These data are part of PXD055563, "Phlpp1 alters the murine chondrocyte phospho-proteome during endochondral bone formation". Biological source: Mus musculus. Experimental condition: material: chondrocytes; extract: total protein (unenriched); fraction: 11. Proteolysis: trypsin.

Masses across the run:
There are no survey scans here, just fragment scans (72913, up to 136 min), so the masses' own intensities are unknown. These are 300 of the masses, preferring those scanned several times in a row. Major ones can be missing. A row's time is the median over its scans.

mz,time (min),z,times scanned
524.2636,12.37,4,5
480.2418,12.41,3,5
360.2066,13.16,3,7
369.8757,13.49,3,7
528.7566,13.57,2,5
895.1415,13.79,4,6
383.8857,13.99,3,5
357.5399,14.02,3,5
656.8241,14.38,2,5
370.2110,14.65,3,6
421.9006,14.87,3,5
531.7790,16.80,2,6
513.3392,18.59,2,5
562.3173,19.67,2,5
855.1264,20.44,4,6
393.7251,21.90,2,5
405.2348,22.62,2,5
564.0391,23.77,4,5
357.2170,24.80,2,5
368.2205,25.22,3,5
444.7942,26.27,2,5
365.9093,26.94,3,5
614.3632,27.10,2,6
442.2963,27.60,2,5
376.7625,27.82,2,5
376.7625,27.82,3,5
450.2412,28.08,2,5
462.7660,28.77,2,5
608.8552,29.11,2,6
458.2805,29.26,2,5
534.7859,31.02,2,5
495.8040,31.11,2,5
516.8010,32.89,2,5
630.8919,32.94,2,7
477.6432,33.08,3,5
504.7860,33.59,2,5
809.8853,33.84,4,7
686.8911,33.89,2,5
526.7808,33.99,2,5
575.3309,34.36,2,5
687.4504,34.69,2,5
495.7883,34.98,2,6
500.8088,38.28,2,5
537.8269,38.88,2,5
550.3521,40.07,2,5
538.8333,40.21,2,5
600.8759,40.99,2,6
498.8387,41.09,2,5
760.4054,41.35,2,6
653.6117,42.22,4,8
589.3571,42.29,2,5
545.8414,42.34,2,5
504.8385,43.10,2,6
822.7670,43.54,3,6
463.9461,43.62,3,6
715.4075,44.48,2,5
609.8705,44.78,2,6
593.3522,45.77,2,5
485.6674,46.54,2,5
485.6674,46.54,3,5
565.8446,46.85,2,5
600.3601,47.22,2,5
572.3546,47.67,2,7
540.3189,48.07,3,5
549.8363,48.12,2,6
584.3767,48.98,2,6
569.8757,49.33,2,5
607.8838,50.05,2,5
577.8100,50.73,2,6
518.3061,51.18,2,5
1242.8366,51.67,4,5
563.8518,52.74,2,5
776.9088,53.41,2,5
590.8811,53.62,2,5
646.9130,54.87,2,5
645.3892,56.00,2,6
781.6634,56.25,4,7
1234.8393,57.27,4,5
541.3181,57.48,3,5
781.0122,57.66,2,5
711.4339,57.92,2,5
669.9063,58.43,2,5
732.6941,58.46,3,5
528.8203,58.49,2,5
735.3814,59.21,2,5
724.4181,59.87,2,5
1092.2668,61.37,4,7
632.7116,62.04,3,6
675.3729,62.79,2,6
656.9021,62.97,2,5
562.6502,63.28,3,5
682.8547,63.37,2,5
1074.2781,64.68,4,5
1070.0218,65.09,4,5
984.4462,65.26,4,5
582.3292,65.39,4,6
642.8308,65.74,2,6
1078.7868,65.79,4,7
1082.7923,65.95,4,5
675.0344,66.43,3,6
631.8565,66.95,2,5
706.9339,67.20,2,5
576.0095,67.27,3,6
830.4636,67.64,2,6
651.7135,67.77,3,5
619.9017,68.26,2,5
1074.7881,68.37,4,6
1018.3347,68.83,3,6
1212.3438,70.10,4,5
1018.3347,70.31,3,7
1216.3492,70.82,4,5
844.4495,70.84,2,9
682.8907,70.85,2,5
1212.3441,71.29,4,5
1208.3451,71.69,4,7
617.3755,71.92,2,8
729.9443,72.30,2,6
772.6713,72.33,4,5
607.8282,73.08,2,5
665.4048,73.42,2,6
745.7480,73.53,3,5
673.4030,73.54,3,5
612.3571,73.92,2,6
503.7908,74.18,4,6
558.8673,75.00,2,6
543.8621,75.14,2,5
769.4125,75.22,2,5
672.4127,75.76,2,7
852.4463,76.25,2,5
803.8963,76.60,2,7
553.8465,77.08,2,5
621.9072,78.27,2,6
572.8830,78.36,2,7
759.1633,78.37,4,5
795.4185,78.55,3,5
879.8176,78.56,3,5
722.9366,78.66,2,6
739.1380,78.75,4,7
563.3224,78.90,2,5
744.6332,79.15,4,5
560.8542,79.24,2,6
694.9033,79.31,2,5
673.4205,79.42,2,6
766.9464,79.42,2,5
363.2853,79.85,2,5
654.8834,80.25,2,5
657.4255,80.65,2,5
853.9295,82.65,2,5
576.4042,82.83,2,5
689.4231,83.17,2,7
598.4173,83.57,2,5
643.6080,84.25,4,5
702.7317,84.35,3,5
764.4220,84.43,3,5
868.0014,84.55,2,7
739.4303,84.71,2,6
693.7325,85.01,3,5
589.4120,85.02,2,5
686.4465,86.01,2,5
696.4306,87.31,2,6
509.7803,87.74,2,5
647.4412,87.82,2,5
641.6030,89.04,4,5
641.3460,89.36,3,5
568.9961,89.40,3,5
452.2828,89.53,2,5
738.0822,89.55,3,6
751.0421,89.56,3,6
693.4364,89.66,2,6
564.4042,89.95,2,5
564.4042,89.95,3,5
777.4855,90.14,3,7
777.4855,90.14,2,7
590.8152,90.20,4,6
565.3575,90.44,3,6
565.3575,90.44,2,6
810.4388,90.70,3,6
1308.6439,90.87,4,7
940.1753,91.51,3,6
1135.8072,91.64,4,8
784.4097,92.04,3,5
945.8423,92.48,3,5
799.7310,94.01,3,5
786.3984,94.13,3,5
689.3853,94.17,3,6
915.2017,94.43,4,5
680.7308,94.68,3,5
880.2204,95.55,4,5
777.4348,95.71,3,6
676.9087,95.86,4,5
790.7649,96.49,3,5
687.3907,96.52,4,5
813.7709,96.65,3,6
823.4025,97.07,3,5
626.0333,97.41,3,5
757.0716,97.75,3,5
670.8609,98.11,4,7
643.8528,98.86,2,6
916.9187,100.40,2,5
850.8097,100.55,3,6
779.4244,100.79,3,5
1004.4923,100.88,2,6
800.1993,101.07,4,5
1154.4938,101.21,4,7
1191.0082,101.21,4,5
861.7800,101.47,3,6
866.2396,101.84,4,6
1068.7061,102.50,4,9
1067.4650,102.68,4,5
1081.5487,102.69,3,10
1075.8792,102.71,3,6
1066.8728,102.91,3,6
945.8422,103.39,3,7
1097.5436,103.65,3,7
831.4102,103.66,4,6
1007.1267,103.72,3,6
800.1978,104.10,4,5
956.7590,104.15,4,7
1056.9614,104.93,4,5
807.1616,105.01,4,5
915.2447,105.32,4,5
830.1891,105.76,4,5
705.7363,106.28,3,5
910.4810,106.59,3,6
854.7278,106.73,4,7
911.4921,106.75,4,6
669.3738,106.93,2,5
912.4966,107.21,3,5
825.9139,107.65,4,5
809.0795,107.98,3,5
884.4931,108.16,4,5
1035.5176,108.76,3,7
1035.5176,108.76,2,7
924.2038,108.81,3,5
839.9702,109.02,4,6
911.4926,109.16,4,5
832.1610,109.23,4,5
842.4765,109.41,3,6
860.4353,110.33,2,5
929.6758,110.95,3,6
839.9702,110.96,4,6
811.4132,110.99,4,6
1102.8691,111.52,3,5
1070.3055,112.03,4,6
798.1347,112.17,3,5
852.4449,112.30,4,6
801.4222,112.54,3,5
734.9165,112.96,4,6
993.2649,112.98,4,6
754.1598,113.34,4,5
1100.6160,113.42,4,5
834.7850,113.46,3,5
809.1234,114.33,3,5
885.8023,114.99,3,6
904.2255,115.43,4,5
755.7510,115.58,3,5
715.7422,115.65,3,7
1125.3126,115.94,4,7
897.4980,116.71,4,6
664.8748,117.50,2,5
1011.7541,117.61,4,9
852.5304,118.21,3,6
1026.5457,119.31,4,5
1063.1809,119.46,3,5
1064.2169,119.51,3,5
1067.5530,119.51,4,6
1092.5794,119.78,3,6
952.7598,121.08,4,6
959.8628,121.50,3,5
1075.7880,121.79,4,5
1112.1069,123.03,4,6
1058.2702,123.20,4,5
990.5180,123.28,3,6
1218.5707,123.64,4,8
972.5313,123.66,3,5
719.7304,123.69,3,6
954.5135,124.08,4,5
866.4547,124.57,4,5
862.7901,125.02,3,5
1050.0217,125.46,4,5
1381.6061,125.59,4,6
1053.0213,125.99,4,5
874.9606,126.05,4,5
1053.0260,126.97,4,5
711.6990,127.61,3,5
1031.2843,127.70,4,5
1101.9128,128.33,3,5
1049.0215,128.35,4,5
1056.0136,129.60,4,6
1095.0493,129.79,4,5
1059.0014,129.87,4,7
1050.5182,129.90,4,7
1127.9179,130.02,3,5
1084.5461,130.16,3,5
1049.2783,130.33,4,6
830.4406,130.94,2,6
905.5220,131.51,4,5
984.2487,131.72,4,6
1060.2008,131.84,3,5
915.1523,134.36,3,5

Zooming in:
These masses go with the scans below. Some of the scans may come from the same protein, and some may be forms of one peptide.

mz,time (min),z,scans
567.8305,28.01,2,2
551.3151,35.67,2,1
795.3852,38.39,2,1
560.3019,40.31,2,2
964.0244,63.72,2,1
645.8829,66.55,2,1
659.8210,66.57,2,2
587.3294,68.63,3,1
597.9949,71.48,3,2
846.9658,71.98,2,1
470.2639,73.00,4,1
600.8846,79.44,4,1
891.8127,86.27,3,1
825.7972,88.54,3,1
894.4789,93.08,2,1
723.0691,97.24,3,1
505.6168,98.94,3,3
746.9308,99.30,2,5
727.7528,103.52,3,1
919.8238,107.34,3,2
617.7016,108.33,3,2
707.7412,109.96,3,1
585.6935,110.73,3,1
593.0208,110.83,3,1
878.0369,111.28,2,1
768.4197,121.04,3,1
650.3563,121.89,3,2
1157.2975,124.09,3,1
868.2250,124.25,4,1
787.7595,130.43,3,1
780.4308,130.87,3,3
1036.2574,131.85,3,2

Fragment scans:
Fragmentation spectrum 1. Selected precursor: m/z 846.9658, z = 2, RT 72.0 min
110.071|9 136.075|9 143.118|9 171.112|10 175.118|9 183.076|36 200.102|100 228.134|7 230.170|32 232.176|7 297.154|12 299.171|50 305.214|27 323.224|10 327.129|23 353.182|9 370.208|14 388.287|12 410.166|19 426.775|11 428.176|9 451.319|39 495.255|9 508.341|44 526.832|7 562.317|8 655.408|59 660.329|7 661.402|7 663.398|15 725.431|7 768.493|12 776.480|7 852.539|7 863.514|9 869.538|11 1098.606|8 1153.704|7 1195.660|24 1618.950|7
Top candidate: AQVAQPGGDTIFGK[TMTpro], very high, 99%
Matched peaks: 451.319: y1 +K[TMTpro], 508.341: y2 +G, 655.408: y3 +F, 768.493: y4 +I, 869.538: y5 +T, 1098.606: y8 +GGD, 1195.660: y9 +P, 200.102: b2 +AQ, 299.171: b3 +V, 370.208: b4 +A, 183.076: b2-NH3, 353.182: b4-NH3, 143.118: internal-VA-CO, 171.112: internal-VA, 228.134: internal-QV, 297.154: internal-AQP, 327.129: internal-PGGD, 428.176: internal-PGGDT, 305.214: whole tag

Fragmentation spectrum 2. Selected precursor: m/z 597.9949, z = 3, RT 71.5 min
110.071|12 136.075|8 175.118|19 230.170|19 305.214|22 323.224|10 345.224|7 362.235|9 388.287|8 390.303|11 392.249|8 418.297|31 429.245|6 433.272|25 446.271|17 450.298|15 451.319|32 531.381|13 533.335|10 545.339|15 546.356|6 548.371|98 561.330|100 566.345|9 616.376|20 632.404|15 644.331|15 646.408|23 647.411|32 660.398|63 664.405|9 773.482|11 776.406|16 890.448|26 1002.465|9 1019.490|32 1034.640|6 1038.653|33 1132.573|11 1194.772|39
Top candidate: [TMTpro]-GAQVIENC[Carbamidomethyl]AVTGIR, very high, 99%
Matched peaks: 175.118: y1 +R, 345.224: y3 +GI, 446.271: y4 +T, 545.339: y5 +V, 616.376: y6 +A, 776.406: y7 +C[Carbamidomethyl], 890.448: y8 +N, 1019.490: y9 +E, 1132.573: y10 +I, 362.235: b1 +[TMTpro]-G, 433.272: b2 +A, 561.330: b3 +Q, 660.398: b4 +V, 773.482: b5 +I, 429.245: y4-NH3, 1002.465: y9-NH3, 533.335: a3, 632.404: a4, 305.214: whole tag

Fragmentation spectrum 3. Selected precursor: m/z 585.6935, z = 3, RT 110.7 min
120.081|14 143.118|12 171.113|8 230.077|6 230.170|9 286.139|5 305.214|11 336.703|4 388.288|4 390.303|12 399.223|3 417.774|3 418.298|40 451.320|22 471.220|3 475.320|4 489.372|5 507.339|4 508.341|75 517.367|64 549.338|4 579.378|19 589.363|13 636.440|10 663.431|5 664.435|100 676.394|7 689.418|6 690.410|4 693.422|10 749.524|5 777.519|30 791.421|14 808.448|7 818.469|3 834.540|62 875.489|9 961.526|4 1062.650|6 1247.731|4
Top candidate: [TMTpro]-LVFLGLDNAGK[TMTpro], very high, 99%
Matched peaks: 451.320: y1 +K[TMTpro], 508.341: y2 +G, 579.378: y3 +A, 693.422: y4 +N, 808.448: y5 +D, 418.298: b1 +[TMTpro]-L, 517.367: b2 +V, 664.435: b3 +F, 777.519: b4 +L, 834.540: b5 +G, 1062.650: b7 +LD, 1247.731: b9 +NA, 676.394: y4-NH3, 791.421: y5-NH3, 961.526: y7-NH3, 390.303: a1, 489.372: a2, 636.440: a3, 749.524: a4, 143.118: internal-LG-CO, 171.113: internal-LG, 230.077: internal-DN, 286.139: internal-GLD, 399.223: internal-LGLD, 120.081: immonium F, 305.214: whole tag

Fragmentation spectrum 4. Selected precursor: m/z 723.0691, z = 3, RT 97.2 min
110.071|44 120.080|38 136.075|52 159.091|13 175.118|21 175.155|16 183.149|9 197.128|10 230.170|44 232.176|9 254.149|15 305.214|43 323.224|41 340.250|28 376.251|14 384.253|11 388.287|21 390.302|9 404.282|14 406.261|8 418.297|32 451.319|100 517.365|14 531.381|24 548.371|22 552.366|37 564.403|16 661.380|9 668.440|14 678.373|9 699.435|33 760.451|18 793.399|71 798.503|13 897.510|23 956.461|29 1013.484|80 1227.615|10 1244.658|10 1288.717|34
Top candidate: [TMTpro]-ANSTDYGLTAAVFTK[TMTpro], very high, 99%
Matched peaks: 451.319: y1 +K[TMTpro], 552.366: y2 +T, 699.435: y3 +F, 798.503: y4 +V, 376.251: b1 +[TMTpro]-A, 678.373: b4 +NST, 793.399: b5 +D, 956.461: b6 +Y, 1013.484: b7 +G, 1227.615: b9 +LT, 120.080: immonium F, 136.075: immonium Y, 305.214: whole tag

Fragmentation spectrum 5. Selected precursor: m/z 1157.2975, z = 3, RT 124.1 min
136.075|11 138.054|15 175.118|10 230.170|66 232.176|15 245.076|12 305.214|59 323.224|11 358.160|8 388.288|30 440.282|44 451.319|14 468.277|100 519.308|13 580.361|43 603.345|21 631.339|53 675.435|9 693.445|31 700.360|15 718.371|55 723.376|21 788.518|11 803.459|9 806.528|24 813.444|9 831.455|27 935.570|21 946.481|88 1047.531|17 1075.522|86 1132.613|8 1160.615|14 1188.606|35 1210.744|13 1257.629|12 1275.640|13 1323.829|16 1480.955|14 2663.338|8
Top candidate: [TMTpro]-YYSLDELSQGGVEEDLK[TMTpro]ELLK[TMTpro]E, very high, 99%
Matched peaks: 580.361: y2 +K[TMTpro]E, 693.445: y3 +L, 806.528: y4 +L, 935.570: y5 +E, 1480.955: y7 +LK[TMTpro], 468.277: b1 +[TMTpro]-Y, 631.339: b2 +Y, 718.371: b3 +S, 831.455: b4 +L, 946.481: b5 +D, 1075.522: b6 +E, 1188.606: b7 +L, 1275.640: b8 +S, 675.435: y3-H2O, 788.518: y4-H2O, 700.360: b3-H2O, 813.444: b4-H2O, 1257.629: b8-H2O, 440.282: a1, 603.345: a2, 803.459: a4, 1047.531: a6, 1160.615: a7, 245.076: internal-DE, 358.160: internal-LDE, 136.075: immonium Y, 305.214: whole tag

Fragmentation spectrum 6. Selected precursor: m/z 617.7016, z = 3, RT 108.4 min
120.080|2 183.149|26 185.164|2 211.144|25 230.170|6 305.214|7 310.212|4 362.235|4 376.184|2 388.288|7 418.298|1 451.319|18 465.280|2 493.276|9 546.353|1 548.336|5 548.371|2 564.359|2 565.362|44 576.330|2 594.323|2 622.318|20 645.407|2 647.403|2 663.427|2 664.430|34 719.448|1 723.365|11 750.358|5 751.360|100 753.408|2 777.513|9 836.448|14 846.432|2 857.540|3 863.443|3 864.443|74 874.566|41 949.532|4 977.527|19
Top candidate: [TMTpro]-GMEELIPLVNK[TMTpro], very high, 99%
Matched peaks: 451.319: y1 +K[TMTpro], 565.362: y2 +N, 664.430: y3 +V, 777.513: y4 +L, 874.566: y5 +P, 362.235: b1 +[TMTpro]-G, 493.276: b2 +M, 622.318: b3 +E, 751.360: b4 +E, 864.443: b5 +L, 977.527: b6 +I, 548.336: y2-NH3, 647.403: y3-NH3, 857.540: y5-NH3, 846.432: b5-H2O, 465.280: a2, 594.323: a3, 723.365: a4, 836.448: a5, 949.532: a6, 183.149: internal-IP-CO, 211.144: internal-IP, 310.212: internal-PLV, 305.214: whole tag

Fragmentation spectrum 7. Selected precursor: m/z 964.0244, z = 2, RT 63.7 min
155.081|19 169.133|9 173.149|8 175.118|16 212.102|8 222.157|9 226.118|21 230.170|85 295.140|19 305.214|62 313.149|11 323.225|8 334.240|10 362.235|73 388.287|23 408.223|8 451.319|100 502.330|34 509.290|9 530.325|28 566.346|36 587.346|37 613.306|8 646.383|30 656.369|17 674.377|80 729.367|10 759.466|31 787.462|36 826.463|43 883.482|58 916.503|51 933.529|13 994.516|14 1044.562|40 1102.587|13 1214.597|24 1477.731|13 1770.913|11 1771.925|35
Top candidate: [TMTpro]-GPAGSIEQGPYDK[TMTpro], very high, 99%
Matched peaks: 451.319: y1 +K[TMTpro], 566.346: y2 +D, 826.463: y4 +PY, 883.482: y5 +G, 362.235: b1 +[TMTpro]-G, 530.325: b3 +PA, 587.346: b4 +G, 674.377: b5 +S, 787.462: b6 +I, 916.503: b7 +E, 1044.562: b8 +Q, 994.516: y6-NH3, 656.369: b5-H2O, 334.240: a1, 502.330: a3, 646.383: a5, 759.466: a6, 155.081: internal-GP, 226.118: internal-PAG, 313.149: internal-PAGS, 305.214: whole tag

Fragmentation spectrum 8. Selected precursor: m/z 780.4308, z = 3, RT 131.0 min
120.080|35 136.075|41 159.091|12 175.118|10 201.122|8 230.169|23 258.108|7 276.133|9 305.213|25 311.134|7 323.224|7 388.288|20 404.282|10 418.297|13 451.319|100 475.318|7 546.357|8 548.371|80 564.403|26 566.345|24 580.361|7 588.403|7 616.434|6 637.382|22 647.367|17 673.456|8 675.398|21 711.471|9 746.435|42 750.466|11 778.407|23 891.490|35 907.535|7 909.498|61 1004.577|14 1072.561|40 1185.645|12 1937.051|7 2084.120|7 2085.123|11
Top candidate: [TMTpro]-LQEAYYIFQELADK[TMTpro], very high, 99%
Matched peaks: 451.319: y1 +K[TMTpro], 566.345: y2 +D, 637.382: y3 +A, 750.466: y4 +L, 418.297: b1 +[TMTpro]-L, 546.357: b2 +Q, 675.398: b3 +E, 746.435: b4 +A, 909.498: b5 +Y, 1072.561: b6 +Y, 1185.645: b7 +I, 891.490: b5-H2O, 258.108: internal-QE, 276.133: internal-FQ, 120.080: immonium F, 136.075: immonium Y, 305.213: whole tag
Probable co-eluting peptide: [TMTpro]-VNEMIIGGGMAFTFLK[TMTpro], 3+, precursor 779.44. Ions: 564.403: y2, 647.367: b3, 711.471: y3, 778.407: b4, 1004.577: b6

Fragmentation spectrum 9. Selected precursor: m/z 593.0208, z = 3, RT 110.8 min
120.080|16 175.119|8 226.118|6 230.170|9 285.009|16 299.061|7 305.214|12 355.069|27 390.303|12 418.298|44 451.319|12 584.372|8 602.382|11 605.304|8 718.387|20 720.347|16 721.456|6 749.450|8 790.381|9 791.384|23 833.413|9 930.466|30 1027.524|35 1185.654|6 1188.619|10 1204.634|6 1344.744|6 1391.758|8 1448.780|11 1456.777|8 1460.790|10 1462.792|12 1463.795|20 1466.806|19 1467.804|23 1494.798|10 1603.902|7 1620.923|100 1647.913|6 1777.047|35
Top candidate: [TMTpro]-LVFLGLDNAGK[TMTpro], carrying a sodium ion in place of a proton (+21.982 Da) at an undetermined site, very low, 30%
Matched peaks: 451.319: y1 +K[TMTpro], 418.298: b1 +[TMTpro]-L, 390.303: a1, 1777.047: precursor, 120.080: immonium F, 305.214: whole tag

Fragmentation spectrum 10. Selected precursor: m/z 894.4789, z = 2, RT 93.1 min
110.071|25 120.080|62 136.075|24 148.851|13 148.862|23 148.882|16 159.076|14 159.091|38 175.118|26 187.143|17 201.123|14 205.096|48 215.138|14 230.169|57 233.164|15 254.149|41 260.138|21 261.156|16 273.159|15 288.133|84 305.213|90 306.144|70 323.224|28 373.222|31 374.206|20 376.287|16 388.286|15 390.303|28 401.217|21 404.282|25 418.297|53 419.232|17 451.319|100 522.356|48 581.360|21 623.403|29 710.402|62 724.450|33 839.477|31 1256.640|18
Top candidate: FGTLLSGSWDTTAK[TMTpro], very high, 99%
Matched peaks: 451.319: y1 +K[TMTpro], 522.356: y2 +A, 623.403: y3 +T, 724.450: y4 +T, 839.477: y5 +D, 1256.640: y9, 205.096: b2 +FG, 306.144: b3 +T, 419.232: b4 +L, 288.133: b3-H2O, 401.217: b4-H2O, 159.076: internal-GT, 187.143: internal-TL-CO, 201.123: internal-LS, 215.138: internal-TL, 120.080: immonium F, 159.091: immonium W, 305.213: whole tag

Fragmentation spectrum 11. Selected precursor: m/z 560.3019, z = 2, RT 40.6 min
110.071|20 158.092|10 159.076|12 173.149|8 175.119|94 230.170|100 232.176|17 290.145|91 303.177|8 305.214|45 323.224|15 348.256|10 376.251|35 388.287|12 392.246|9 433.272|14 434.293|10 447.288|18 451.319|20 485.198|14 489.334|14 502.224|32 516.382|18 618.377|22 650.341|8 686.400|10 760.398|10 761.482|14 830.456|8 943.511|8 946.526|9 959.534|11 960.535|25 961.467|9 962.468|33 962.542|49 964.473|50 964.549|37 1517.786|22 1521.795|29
Top candidate: [TMTpro]-ALEPDDR, very high, 99%
Matched peaks: 175.119: y1 +R, 290.145: y2 +D, 502.224: y4 +PD, 376.251: b1 +[TMTpro]-A, 489.334: b2 +L, 618.377: b3 +E, 830.456: b5 +PD, 158.092: y1-NH3, 485.198: y4-NH3, 348.256: a1, 305.214: whole tag

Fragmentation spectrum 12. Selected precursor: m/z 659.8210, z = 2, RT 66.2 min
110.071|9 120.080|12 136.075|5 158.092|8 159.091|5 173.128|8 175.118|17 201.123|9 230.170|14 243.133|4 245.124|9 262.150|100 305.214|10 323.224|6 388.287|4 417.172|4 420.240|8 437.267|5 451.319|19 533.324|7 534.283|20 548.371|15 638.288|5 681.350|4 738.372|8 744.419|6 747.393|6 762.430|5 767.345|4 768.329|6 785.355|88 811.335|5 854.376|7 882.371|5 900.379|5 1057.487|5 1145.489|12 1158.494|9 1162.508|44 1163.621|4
Top candidate: [TMTpro]-GGN[Deamidated]FGFGDSR, high, 95%
Matched peaks: 175.118: y1 +R, 262.150: y2 +S, 638.288: y6, 785.355: y7 +F, 900.379: y8 +N[Deamidated], 534.283: b3 +[TMTpro]-GGN[Deamidated], 681.350: b4 +F, 738.372: b5 +G, 1057.487: b8 +FGD, 158.092: y1-NH3, 245.124: y2-NH3, 417.172: y4-NH3, 767.345: y7-H2O, 768.329: y7-NH3, 882.371: y8-H2O, 120.080: immonium F, 305.214: whole tag

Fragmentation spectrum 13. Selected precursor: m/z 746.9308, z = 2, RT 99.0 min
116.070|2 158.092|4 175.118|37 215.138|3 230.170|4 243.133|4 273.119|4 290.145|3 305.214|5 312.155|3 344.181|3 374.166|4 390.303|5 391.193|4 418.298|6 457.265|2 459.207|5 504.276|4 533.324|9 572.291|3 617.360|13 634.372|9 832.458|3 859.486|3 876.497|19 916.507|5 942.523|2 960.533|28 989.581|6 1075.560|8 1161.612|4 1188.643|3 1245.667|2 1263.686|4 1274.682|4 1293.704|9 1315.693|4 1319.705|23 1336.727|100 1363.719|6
Top candidate: [TMTpro]-IDTIEIITDR, very high, 99%
Matched peaks: 175.118: y1 +R, 290.145: y2 +D, 391.193: y3 +T, 504.276: y4 +I, 617.360: y5 +I, 859.486: y7 +IE, 960.533: y8 +T, 1075.560: y9 +D, 418.298: b1 +[TMTpro]-I, 533.324: b2 +D, 634.372: b3 +T, 876.497: b5 +IE, 989.581: b6 +I, 158.092: y1-NH3, 273.119: y2-NH3, 374.166: y3-NH3, 942.523: y8-H2O, 390.303: a1, 215.138: internal-TI, 243.133: internal-IE, 344.181: internal-TIE, 457.265: internal-TIEI, 459.207: internal-DTIE, 305.214: whole tag

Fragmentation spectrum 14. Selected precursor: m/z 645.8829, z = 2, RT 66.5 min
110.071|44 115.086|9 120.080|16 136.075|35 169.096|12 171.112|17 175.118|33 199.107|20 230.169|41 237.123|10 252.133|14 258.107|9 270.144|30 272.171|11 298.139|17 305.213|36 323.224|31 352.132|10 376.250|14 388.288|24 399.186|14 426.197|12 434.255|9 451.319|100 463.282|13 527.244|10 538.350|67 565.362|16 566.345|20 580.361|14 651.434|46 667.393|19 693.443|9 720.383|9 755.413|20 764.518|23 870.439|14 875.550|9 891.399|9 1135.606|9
Top candidate: TPAEQLLSK[TMTpro], very high, 99%
Matched peaks: 451.319: y1 +K[TMTpro], 538.350: y2 +S, 651.434: y3 +L, 764.518: y4 +L, 199.107: b2 +TP, 270.144: b3 +A, 399.186: b4 +E, 527.244: b5 +Q, 875.550: y5-NH3, 252.133: b3-H2O, 171.112: a2, 169.096: internal-PA, 258.107: internal-EQ, 298.139: internal-PAE, 426.197: internal-PAEQ, 305.213: whole tag

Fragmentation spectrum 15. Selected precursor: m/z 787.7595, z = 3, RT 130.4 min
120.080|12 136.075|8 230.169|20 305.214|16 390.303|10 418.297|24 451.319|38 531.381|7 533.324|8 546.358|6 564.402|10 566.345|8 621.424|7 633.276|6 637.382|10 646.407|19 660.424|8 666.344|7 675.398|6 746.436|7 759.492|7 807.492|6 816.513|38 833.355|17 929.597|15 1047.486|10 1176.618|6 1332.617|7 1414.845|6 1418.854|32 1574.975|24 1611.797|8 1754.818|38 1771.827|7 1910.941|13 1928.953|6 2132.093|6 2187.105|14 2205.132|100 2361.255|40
Relative to scan 8, this peptide measures about 21.99 Da heavier. Shared peaks include that scan's b1, b2, b3, b4, y1, y2 and y3.
Top candidate: [TMTpro]-LQEAYYIFQELADK[TMTpro], carrying a sodium ion in place of a proton (+21.982 Da) at an undetermined site, high, 90%
Matched peaks: 451.319: y1 +K[TMTpro], 566.345: y2 +D, 637.382: y3 +A, 1176.618: y7, 418.297: b1 +[TMTpro]-L, 546.358: b2 +Q, 675.398: b3 +E, 746.436: b4 +A, 1611.797: b10, 1910.941: b13 +LAD, 390.303: a1, 2361.255: precursor, 120.080: immonium F, 136.075: immonium Y, 305.214: whole tag

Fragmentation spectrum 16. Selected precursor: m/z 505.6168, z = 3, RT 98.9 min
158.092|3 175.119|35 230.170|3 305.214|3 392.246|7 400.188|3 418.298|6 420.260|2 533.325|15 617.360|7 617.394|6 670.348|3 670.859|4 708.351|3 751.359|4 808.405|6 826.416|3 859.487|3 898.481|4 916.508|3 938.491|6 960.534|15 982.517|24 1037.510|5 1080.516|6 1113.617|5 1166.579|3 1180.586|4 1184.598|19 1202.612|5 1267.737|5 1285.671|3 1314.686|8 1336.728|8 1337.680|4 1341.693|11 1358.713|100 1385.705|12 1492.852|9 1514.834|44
Top candidate: [TMTpro]-IDTIEIITDR and a sodium ion in place of a proton (+21.982 Da), position not fixed by the fragments, low, 40%
Matched peaks: 175.119: y1 +R, 617.360: y5, 982.517: y8 +TIE[Cation:Na], 418.298: b1 +[TMTpro]-I, 533.325: b2 +D, 898.481: b5 +TIE[Cation:Na], 158.092: y1-NH3, 751.359: y6-NH3, 1080.516: y9-NH3, 1514.834: precursor, 305.214: whole tag

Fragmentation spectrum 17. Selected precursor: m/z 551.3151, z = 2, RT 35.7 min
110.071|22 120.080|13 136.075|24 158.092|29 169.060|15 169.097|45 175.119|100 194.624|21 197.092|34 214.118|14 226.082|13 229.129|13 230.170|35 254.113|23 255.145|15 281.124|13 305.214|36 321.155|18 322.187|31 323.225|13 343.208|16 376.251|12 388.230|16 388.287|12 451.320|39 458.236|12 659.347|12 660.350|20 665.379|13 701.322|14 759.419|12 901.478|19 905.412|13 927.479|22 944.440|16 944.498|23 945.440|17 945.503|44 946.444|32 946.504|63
Top candidate: [TMTpro]-TGTTVYR, low, 50%
Matched peaks: 175.119: y1 +R, 665.379: b4, 158.092: y1-NH3, 321.155: y2-NH3, 136.075: immonium Y, 305.214: whole tag

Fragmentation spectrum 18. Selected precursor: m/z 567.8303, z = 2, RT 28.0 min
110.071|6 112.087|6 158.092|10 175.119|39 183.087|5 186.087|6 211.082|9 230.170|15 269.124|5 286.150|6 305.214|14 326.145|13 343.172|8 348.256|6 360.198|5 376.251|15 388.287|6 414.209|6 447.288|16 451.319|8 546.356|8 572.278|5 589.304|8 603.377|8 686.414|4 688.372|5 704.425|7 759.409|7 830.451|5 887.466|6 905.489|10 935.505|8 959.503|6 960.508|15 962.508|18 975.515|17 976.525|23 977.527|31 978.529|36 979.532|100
Top candidate: [TMTpro]-AAVGTAGQR, very high, 99%
Matched peaks: 175.119: y1 +R, 360.198: y3 +GQ, 589.304: y6 +GTA, 688.372: y7 +V, 759.409: y8 +A, 376.251: b1 +[TMTpro]-A, 447.288: b2 +A, 546.356: b3 +V, 603.377: b4 +G, 704.425: b5 +T, 158.092: y1-NH3, 286.150: y2-NH3, 343.172: y3-NH3, 414.209: y4-NH3, 572.278: y6-NH3, 686.414: b5-H2O, 348.256: a1, 112.087: immonium R-NH3, 305.214: whole tag

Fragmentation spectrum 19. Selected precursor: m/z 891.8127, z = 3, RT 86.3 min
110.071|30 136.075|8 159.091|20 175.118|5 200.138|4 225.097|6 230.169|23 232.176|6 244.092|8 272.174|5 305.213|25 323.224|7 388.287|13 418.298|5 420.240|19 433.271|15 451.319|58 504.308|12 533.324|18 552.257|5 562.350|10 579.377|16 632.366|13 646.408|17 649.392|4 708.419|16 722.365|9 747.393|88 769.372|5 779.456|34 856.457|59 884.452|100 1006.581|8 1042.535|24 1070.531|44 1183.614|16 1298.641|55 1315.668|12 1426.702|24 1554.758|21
Top candidate: [TMTpro]-QAQDHWLDQQLNIAEQK[TMTpro], very high, 99%
Matched peaks: 451.319: y1 +K[TMTpro], 579.377: y2 +Q, 708.419: y3 +E, 779.456: y4 +A, 1006.581: y6 +NI, 433.271: b1 +[TMTpro]-Q, 504.308: b2 +A, 632.366: b3 +Q, 747.393: b4 +D, 884.452: b5 +H, 1070.531: b6 +W, 1183.614: b7 +L, 1298.641: b8 +D, 1426.702: b9 +Q, 1554.758: b10 +Q, 562.350: y2-NH3, 769.372: b10-NH3^2, 856.457: a5, 1042.535: a6, 244.092: internal-QD, 552.257: internal-DHWL, 110.071: immonium H, 159.091: immonium W, 305.213: whole tag

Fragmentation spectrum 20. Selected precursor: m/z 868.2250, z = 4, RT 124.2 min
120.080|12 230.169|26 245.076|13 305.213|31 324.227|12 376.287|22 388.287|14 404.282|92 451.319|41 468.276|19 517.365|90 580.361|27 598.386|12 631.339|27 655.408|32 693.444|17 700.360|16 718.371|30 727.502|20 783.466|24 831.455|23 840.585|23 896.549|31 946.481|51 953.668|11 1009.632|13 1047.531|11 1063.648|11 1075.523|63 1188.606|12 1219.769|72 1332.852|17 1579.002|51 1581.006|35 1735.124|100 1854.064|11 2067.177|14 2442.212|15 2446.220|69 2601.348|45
Same neutral mass as scan 5, at another charge and at about the same time. Recurring here: scan 5's b2, b3, b4, b5, b6, b7, y2 and y3.
Top candidate: [TMTpro]-YYSLDELSQGGVEEDLK[TMTpro]ELLK[TMTpro]E, very high, 99%
Matched peaks: 580.361: y2 +K[TMTpro]E, 693.444: y3 +L, 1854.064: y10, 2067.177: y13 +GGV, 468.276: b1 +[TMTpro]-Y, 631.339: b2 +Y, 718.371: b3 +S, 831.455: b4 +L, 946.481: b5 +D, 1075.523: b6 +E, 1188.606: b7 +L, 700.360: b3-H2O, 1047.531: a6, 305.213: whole tag

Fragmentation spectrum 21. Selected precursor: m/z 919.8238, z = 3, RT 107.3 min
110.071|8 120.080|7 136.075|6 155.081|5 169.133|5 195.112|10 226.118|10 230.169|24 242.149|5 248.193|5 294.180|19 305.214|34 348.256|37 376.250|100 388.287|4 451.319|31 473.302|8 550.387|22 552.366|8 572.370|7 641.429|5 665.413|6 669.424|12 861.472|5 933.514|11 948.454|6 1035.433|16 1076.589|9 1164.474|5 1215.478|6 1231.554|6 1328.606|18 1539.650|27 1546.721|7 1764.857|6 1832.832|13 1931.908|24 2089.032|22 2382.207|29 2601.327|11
Top candidate: [TMTpro]-APPVPGAVSGGSGEVDELFDVK[TMTpro] + a sodium ion in place of a proton (+21.982 Da) (site open), low, 40%
Matched peaks: 451.319: y1 +K[TMTpro], 550.387: y2 +V, 665.413: y3 +D, 1764.857: y14, 2089.032: y18, 2382.207: y21 +PPV, 376.250: b1 +[TMTpro]-A, 473.302: b2 +P, 669.424: b4 +PV, 348.256: a1, 641.429: a4, 155.081: internal-PG, 195.112: internal-PP, 226.118: internal-PGA, 294.180: internal-PPV, 120.080: immonium F, 305.214: whole tag

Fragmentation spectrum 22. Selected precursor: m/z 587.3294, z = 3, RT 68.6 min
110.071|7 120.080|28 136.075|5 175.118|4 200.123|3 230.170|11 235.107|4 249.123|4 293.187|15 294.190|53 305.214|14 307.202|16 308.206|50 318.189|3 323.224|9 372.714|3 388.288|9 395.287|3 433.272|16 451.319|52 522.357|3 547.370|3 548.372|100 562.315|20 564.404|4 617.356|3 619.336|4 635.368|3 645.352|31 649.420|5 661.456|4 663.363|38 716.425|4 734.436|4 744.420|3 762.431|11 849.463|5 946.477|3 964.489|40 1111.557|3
Top candidate: [TMTpro]-QETVSDFTPK[TMTpro], very high, 99%
Matched peaks: 451.319: y1 +K[TMTpro], 548.372: y2 +P, 649.420: y3 +T, 433.272: b1 +[TMTpro]-Q, 562.315: b2 +E, 663.363: b3 +T, 762.431: b4 +V, 849.463: b5 +S, 964.489: b6 +D, 1111.557: b7 +F, 645.352: b3-H2O, 744.420: b4-H2O, 946.477: b6-H2O, 635.368: a3, 734.436: a4, 249.123: internal-FT, 120.080: immonium F, 305.214: whole tag

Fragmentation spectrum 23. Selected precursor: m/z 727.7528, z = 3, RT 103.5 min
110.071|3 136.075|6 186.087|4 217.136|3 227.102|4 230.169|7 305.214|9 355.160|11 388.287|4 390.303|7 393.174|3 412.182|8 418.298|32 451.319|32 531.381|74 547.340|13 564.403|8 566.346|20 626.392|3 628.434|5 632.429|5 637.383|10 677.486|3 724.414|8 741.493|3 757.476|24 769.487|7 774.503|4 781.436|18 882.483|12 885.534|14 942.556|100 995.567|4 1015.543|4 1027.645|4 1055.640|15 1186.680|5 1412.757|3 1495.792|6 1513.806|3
Top candidate: [TMTpro]-ILPEQGLMLTGSADK[TMTpro], very high, 99%
Matched peaks: 451.319: y1 +K[TMTpro], 566.346: y2 +D, 637.383: y3 +A, 724.414: y4 +S, 781.436: y5 +G, 882.483: y6 +T, 995.567: y7 +L, 418.298: b1 +[TMTpro]-I, 531.381: b2 +L, 628.434: b3 +P, 757.476: b4 +E, 885.534: b5 +Q, 942.556: b6 +G, 1055.640: b7 +L, 1186.680: b8 +M, 390.303: a1, 1027.645: a7, 186.087: internal-QG, 227.102: internal-PE, 355.160: internal-PEQ, 412.182: internal-PEQG, 305.214: whole tag
Probable co-eluting peptide: [TMTpro]-IITHPNFNGNTLDNDIM[Oxidation]LIK[TMTpro], 4+, precursor 727.65. Ions: 564.403: y2, 632.429: b3, 677.486: y3, 769.487: b4, 1412.757: b10, 1513.806: b11

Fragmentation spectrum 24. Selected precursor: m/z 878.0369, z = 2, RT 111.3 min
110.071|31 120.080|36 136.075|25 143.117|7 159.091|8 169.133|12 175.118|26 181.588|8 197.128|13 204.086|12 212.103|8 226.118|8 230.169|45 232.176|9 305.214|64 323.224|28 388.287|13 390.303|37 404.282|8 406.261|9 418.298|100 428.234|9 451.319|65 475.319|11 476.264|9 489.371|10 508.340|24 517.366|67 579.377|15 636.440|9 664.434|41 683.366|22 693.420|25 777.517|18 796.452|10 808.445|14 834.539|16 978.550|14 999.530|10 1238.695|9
Same neutral mass as scan 3, in a different charge state. Shared peaks include that scan's b3, b4, b5, y1, y2, y3, y4 and y5.
Top candidate: [TMTpro]-LVFLGLDNAGK[TMTpro], very high, 99%
Matched peaks: 451.319: y1 +K[TMTpro], 508.340: y2 +G, 579.377: y3 +A, 693.420: y4 +N, 808.445: y5 +D, 978.550: y7 +GL, 1238.695: y9 +FL, 418.298: b1 +[TMTpro]-L, 517.366: b2 +V, 664.434: b3 +F, 777.517: b4 +L, 834.539: b5 +G, 390.303: a1, 489.371: a2, 636.440: a3, 120.080: immonium F, 305.214: whole tag

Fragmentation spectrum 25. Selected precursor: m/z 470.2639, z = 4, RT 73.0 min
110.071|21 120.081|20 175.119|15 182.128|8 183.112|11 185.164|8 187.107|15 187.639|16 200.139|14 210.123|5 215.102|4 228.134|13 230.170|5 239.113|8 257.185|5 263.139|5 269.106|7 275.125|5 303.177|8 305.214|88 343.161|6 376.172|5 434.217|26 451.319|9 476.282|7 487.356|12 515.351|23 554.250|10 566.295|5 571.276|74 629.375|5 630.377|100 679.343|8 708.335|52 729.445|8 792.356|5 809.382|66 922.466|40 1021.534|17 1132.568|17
Top candidate: [TMTpro]-PIDVQVITHHMQR, very high, 99%
Matched peaks: 175.119: y1 +R, 303.177: y2 +Q, 434.217: y3 +M, 571.276: y4 +H, 708.335: y5 +H, 809.382: y6 +T, 922.466: y7 +I, 1021.534: y8 +V, 515.351: b2 +[TMTpro]-PI, 630.377: b3 +D, 729.445: b4 +V, 554.250: y4-NH3, 792.356: y6-NH3, 1132.568: y9-NH3, 566.295: y9-H2O^2, 487.356: a2, 187.107: internal-DV-CO, 200.139: internal-VQ-CO, 215.102: internal-DV, 228.134: internal-VQ, 239.113: internal-TH, 269.106: internal-HM, 275.125: internal-HH, 343.161: internal-DVQ, 376.172: internal-THH, 110.071: immonium H, 305.214: whole tag

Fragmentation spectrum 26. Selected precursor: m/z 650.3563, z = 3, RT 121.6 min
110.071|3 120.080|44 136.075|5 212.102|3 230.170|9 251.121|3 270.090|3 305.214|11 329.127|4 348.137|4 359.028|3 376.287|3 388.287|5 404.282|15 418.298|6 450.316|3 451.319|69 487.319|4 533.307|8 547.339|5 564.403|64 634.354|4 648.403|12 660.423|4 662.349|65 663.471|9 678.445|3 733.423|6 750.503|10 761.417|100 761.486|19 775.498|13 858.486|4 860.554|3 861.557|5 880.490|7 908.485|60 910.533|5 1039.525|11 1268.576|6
Top candidate: [TMTpro]-PMEVFMC[Carbamidomethyl]SVLK[TMTpro], very high, 99%
Matched peaks: 451.319: y1 +K[TMTpro], 564.403: y2 +L, 663.471: y3 +V, 750.503: y4 +S, 910.533: y5 +C[Carbamidomethyl], 533.307: b2 +[TMTpro]-PM, 662.349: b3 +E, 761.417: b4 +V, 908.485: b5 +F, 1039.525: b6 +M, 1268.576: b8-H2O, 634.354: a3, 733.423: a4, 880.490: a5, 120.080: immonium F, 305.214: whole tag

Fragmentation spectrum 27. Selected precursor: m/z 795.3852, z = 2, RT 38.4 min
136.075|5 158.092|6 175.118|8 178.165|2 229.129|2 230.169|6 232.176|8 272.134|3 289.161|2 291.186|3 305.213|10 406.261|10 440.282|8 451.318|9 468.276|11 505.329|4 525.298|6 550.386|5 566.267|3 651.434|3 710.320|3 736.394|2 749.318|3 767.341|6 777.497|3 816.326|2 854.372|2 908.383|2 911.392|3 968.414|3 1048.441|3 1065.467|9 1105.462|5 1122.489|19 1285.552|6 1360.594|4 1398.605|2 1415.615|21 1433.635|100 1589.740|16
Top candidate: [TMTpro]-YGPGGSGGSGGYGGR, very high, 99%
Matched peaks: 175.118: y1 +R, 289.161: y3 +GG, 566.267: y6 +GGY, 710.320: y8 +GS, 767.341: y9 +G, 854.372: y10 +S, 911.392: y11 +G, 968.414: y12 +G, 1065.467: y13 +P, 1122.489: y14 +G, 468.276: b1 +[TMTpro]-Y, 525.298: b2 +G, 736.394: b5 +PGG, 158.092: y1-NH3, 272.134: y3-NH3, 1048.441: y13-NH3, 1105.462: y14-NH3, 440.282: a1, 136.075: immonium Y, 305.213: whole tag

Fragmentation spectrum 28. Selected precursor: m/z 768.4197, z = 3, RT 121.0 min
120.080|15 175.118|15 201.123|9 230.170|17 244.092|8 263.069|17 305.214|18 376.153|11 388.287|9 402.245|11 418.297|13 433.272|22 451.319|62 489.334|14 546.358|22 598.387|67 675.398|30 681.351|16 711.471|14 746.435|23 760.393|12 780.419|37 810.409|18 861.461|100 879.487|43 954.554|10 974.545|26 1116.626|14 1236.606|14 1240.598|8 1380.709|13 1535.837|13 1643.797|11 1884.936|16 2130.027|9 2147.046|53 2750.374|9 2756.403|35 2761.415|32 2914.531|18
Top candidate: [TMTpro]-QLEADIM[Oxidation]DINEIFK[TMTpro], very high, 99%
Matched peaks: 451.319: y1 +K[TMTpro], 598.387: y2 +F, 711.471: y3 +I, 954.554: y5 +NE, 433.272: b1 +[TMTpro]-Q, 546.358: b2 +L, 675.398: b3 +E, 746.435: b4 +A, 861.461: b5 +D, 974.545: b6 +I, 1236.606: b8 +M[Oxidation]D, 244.092: internal-NE, 263.069: internal-M[Oxidation]D, 376.153: internal-DIM[Oxidation], 120.080: immonium F, 305.214: whole tag

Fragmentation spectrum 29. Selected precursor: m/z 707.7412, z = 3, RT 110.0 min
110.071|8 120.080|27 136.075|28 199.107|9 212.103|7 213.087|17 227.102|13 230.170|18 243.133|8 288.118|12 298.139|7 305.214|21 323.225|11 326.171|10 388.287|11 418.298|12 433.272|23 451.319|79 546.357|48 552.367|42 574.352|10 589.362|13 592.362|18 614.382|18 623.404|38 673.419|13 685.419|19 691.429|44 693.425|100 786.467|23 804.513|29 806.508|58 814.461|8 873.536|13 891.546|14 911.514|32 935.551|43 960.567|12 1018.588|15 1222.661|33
Top candidate: [TMTpro]-QLFLETADLYATK[TMTpro], very high, 99%
Matched peaks: 451.319: y1 +K[TMTpro], 552.367: y2 +T, 623.404: y3 +A, 786.467: y4 +Y, 433.272: b1 +[TMTpro]-Q, 546.357: b2 +L, 693.425: b3 +F, 806.508: b4 +L, 935.551: b5 +E, 1222.661: b8 +TAD, 1018.588: b6-H2O, 243.133: internal-LE, 288.118: internal-TAD, 120.080: immonium F, 136.075: immonium Y, 305.214: whole tag

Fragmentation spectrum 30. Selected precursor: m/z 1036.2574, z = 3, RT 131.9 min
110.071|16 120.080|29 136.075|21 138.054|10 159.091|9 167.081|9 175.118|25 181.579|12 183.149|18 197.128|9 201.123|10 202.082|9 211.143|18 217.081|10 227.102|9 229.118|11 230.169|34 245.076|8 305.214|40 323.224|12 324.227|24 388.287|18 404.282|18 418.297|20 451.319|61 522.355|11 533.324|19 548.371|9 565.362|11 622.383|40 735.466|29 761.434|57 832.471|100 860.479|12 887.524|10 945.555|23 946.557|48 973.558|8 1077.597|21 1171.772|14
Top candidate: [TMTpro]-VELN[Deamidated]ALMTDETISNVPILILGNK[TMTpro], high, 90%
Matched peaks: 451.319: y1 +K[TMTpro], 565.362: y2 +N, 622.383: y3 +G, 735.466: y4 +L, 1171.772: y8, 404.282: b1 +[TMTpro]-V, 533.324: b2 +E, 761.434: b4 +LN[Deamidated], 832.471: b5 +A, 945.555: b6 +L, 183.149: internal-PI-CO, 197.128: internal-VP, 201.123: internal-IS, 202.082: internal-SN, 211.143: internal-PI, 217.081: internal-TD, 229.118: internal-LN[Deamidated], 245.076: internal-DE, 324.227: internal-PIL, 305.214: whole tag

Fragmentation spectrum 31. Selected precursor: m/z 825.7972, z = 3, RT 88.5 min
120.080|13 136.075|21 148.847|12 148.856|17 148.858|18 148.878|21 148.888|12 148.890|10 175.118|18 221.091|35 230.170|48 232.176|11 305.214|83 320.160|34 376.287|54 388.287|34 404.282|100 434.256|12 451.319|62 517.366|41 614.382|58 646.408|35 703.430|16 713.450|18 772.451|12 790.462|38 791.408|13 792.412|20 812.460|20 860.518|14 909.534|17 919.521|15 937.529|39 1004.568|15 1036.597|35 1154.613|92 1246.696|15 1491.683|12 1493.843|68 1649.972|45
Top candidate: YGVVLDEIK[TMTpro]PSSAPELQAVR, moderate, 80%
Matched peaks: 175.118: y1 +R, 812.460: y7, 1154.613: y11, 221.091: b2 +YG, 320.160: b3 +V, 136.075: immonium Y, 305.214: whole tag

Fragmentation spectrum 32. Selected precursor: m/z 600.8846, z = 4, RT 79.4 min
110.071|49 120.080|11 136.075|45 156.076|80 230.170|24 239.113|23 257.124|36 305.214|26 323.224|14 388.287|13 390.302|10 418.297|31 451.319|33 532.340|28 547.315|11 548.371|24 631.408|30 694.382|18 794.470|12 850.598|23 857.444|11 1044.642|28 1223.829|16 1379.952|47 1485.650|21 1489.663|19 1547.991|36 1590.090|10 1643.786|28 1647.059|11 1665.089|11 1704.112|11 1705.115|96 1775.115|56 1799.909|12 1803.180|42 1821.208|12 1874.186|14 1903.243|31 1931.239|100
Top candidate: [TMTpro]-LK[TMTpro]PK[TMTpro]PIDVQVITH, very high, 99%
Matched peaks: 156.076: y1 +H, 257.124: y2 +T, 418.297: b1 +[TMTpro]-L, 850.598: b2 +K[TMTpro], 1379.952: b4 +PK[TMTpro], 1590.090: b6 +PI, 1705.115: b7 +D, 239.113: y2-H2O, 390.302: a1, 110.071: immonium H, 305.214: whole tag

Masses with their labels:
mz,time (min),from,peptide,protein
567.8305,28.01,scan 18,[TMTpro]-AAVGTAGQR,Aldh7a1
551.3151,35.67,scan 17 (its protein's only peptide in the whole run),[TMTpro]-TGTTVYR (only a guess),"Cd36, if the peptide is right (rests on one peptide)"
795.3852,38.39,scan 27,[TMTpro]-YGPGGSGGSGGYGGR,Hnrnpa2b1
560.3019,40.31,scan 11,[TMTpro]-ALEPDDR,Clcc1
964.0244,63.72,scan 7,[TMTpro]-GPAGSIEQGPYDK[TMTpro],Clcc1
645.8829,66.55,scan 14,TPAEQLLSK[TMTpro],Prpf40a
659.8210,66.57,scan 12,[TMTpro]-GGN[Deamidated]FGFGDSR,Hnrnpa2b1
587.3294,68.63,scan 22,[TMTpro]-QETVSDFTPK[TMTpro],Prpf40a
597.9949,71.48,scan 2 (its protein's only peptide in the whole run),[TMTpro]-GAQVIENC[Carbamidomethyl]AVTGIR,Sardh (rests on one peptide)
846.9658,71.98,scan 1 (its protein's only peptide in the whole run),AQVAQPGGDTIFGK[TMTpro],Hint1 (rests on one peptide)
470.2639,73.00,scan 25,[TMTpro]-PIDVQVITHHMQR,Actr3
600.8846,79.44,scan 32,[TMTpro]-LK[TMTpro]PK[TMTpro]PIDVQVITH,Actr3
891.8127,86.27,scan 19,[TMTpro]-QAQDHWLDQQLNIAEQK[TMTpro],Cpped1
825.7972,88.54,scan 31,YGVVLDEIK[TMTpro]PSSAPELQAVR (uncertain),"Cope, if the peptide is right"
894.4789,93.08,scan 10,FGTLLSGSWDTTAK[TMTpro],Plaa
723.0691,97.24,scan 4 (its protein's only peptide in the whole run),[TMTpro]-ANSTDYGLTAAVFTK[TMTpro],Aldh1a3 (rests on one peptide)
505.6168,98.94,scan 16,[TMTpro]-IDTIEIITDR + a sodium ion in place of a proton (+21.982 Da) (site open) (only a guess),"Hnrnpa2b1, if the peptide is right"
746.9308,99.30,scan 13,[TMTpro]-IDTIEIITDR,Hnrnpa2b1
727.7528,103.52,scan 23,[TMTpro]-ILPEQGLMLTGSADK[TMTpro],Plaa
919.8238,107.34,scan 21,"[TMTpro]-APPVPGAVSGGSGEVDELFDVK[TMTpro] and a sodium ion in place of a proton (+21.982 Da), position not fixed by the fragments (only a guess)","Cope, if the peptide is right"
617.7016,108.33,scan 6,[TMTpro]-GMEELIPLVNK[TMTpro],Dnm2
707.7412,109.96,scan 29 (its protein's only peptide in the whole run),[TMTpro]-QLFLETADLYATK[TMTpro],Gpr89 (rests on one peptide)
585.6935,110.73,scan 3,[TMTpro]-LVFLGLDNAGK[TMTpro],Sar1a (or a close relative)
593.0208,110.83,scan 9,[TMTpro]-LVFLGLDNAGK[TMTpro] with a sodium ion in place of a proton (+21.982 Da); the site is not settled (only a guess),"Sar1a (or a close relative), if the peptide is right"
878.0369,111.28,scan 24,[TMTpro]-LVFLGLDNAGK[TMTpro],Sar1a (or a close relative)
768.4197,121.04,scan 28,[TMTpro]-QLEADIM[Oxidation]DINEIFK[TMTpro],Stx7
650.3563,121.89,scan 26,[TMTpro]-PMEVFMC[Carbamidomethyl]SVLK[TMTpro],Sar1a
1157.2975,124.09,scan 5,[TMTpro]-YYSLDELSQGGVEEDLK[TMTpro]ELLK[TMTpro]E,Cpped1
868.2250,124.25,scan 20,[TMTpro]-YYSLDELSQGGVEEDLK[TMTpro]ELLK[TMTpro]E,Cpped1
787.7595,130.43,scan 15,[TMTpro]-LQEAYYIFQELADK[TMTpro] + a sodium ion in place of a proton (+21.982 Da) (site open),Cope
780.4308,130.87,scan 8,[TMTpro]-LQEAYYIFQELADK[TMTpro],Cope
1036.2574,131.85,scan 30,[TMTpro]-VELN[Deamidated]ALMTDETISNVPILILGNK[TMTpro],Sar1a

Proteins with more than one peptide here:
- Scans 3, 24, 26 and 30: 3 peptides of Small COPII coat GTPase SAR1A (Sar1a, P36536). These scans cover residues 28-38, 113-135 and 172-182 of its 198 residues. 1 of the peptides could also come from a close relative. Scan 9 may belong here too.
- Scans 5, 19 and 20: 2 peptides of Serine/threonine-protein phosphatase CPPED1 (Cpped1, Q8BFS6). These scans cover residues 179-195 and 291-312 of its 312 residues.
- Scans 7 and 11: 2 peptides of Chloride channel CLIC-like protein 1 (Clcc1, Q99LI2). These scans cover residues 373-379 and 402-414 of its 539 residues.
- Scans 10 and 23: 2 peptides of Phospholipase A-2-activating protein (Plaa, P27612). These scans cover residues 123-136 and 159-173 of its 794 residues.
- Scans 12, 13 and 27: 3 peptides of Heterogeneous nuclear ribonucleoproteins A2/B1 (Hnrnpa2b1, O88569). These scans cover residues 138-147, 204-213 and 336-350 of its 353 residues. Scan 16 may belong here too.
- Scans 14 and 22: 2 peptides of Pre-mRNA-processing factor 40 homolog A (Prpf40a, Q9R1C7). These scans cover residues 176-184 and 362-371 of its 953 residues.
- Scans 25 and 32: 2 peptides of Actin-related protein 3 (Actr3, Q99JY9). These scans cover residues 358-374 of its 418 residues.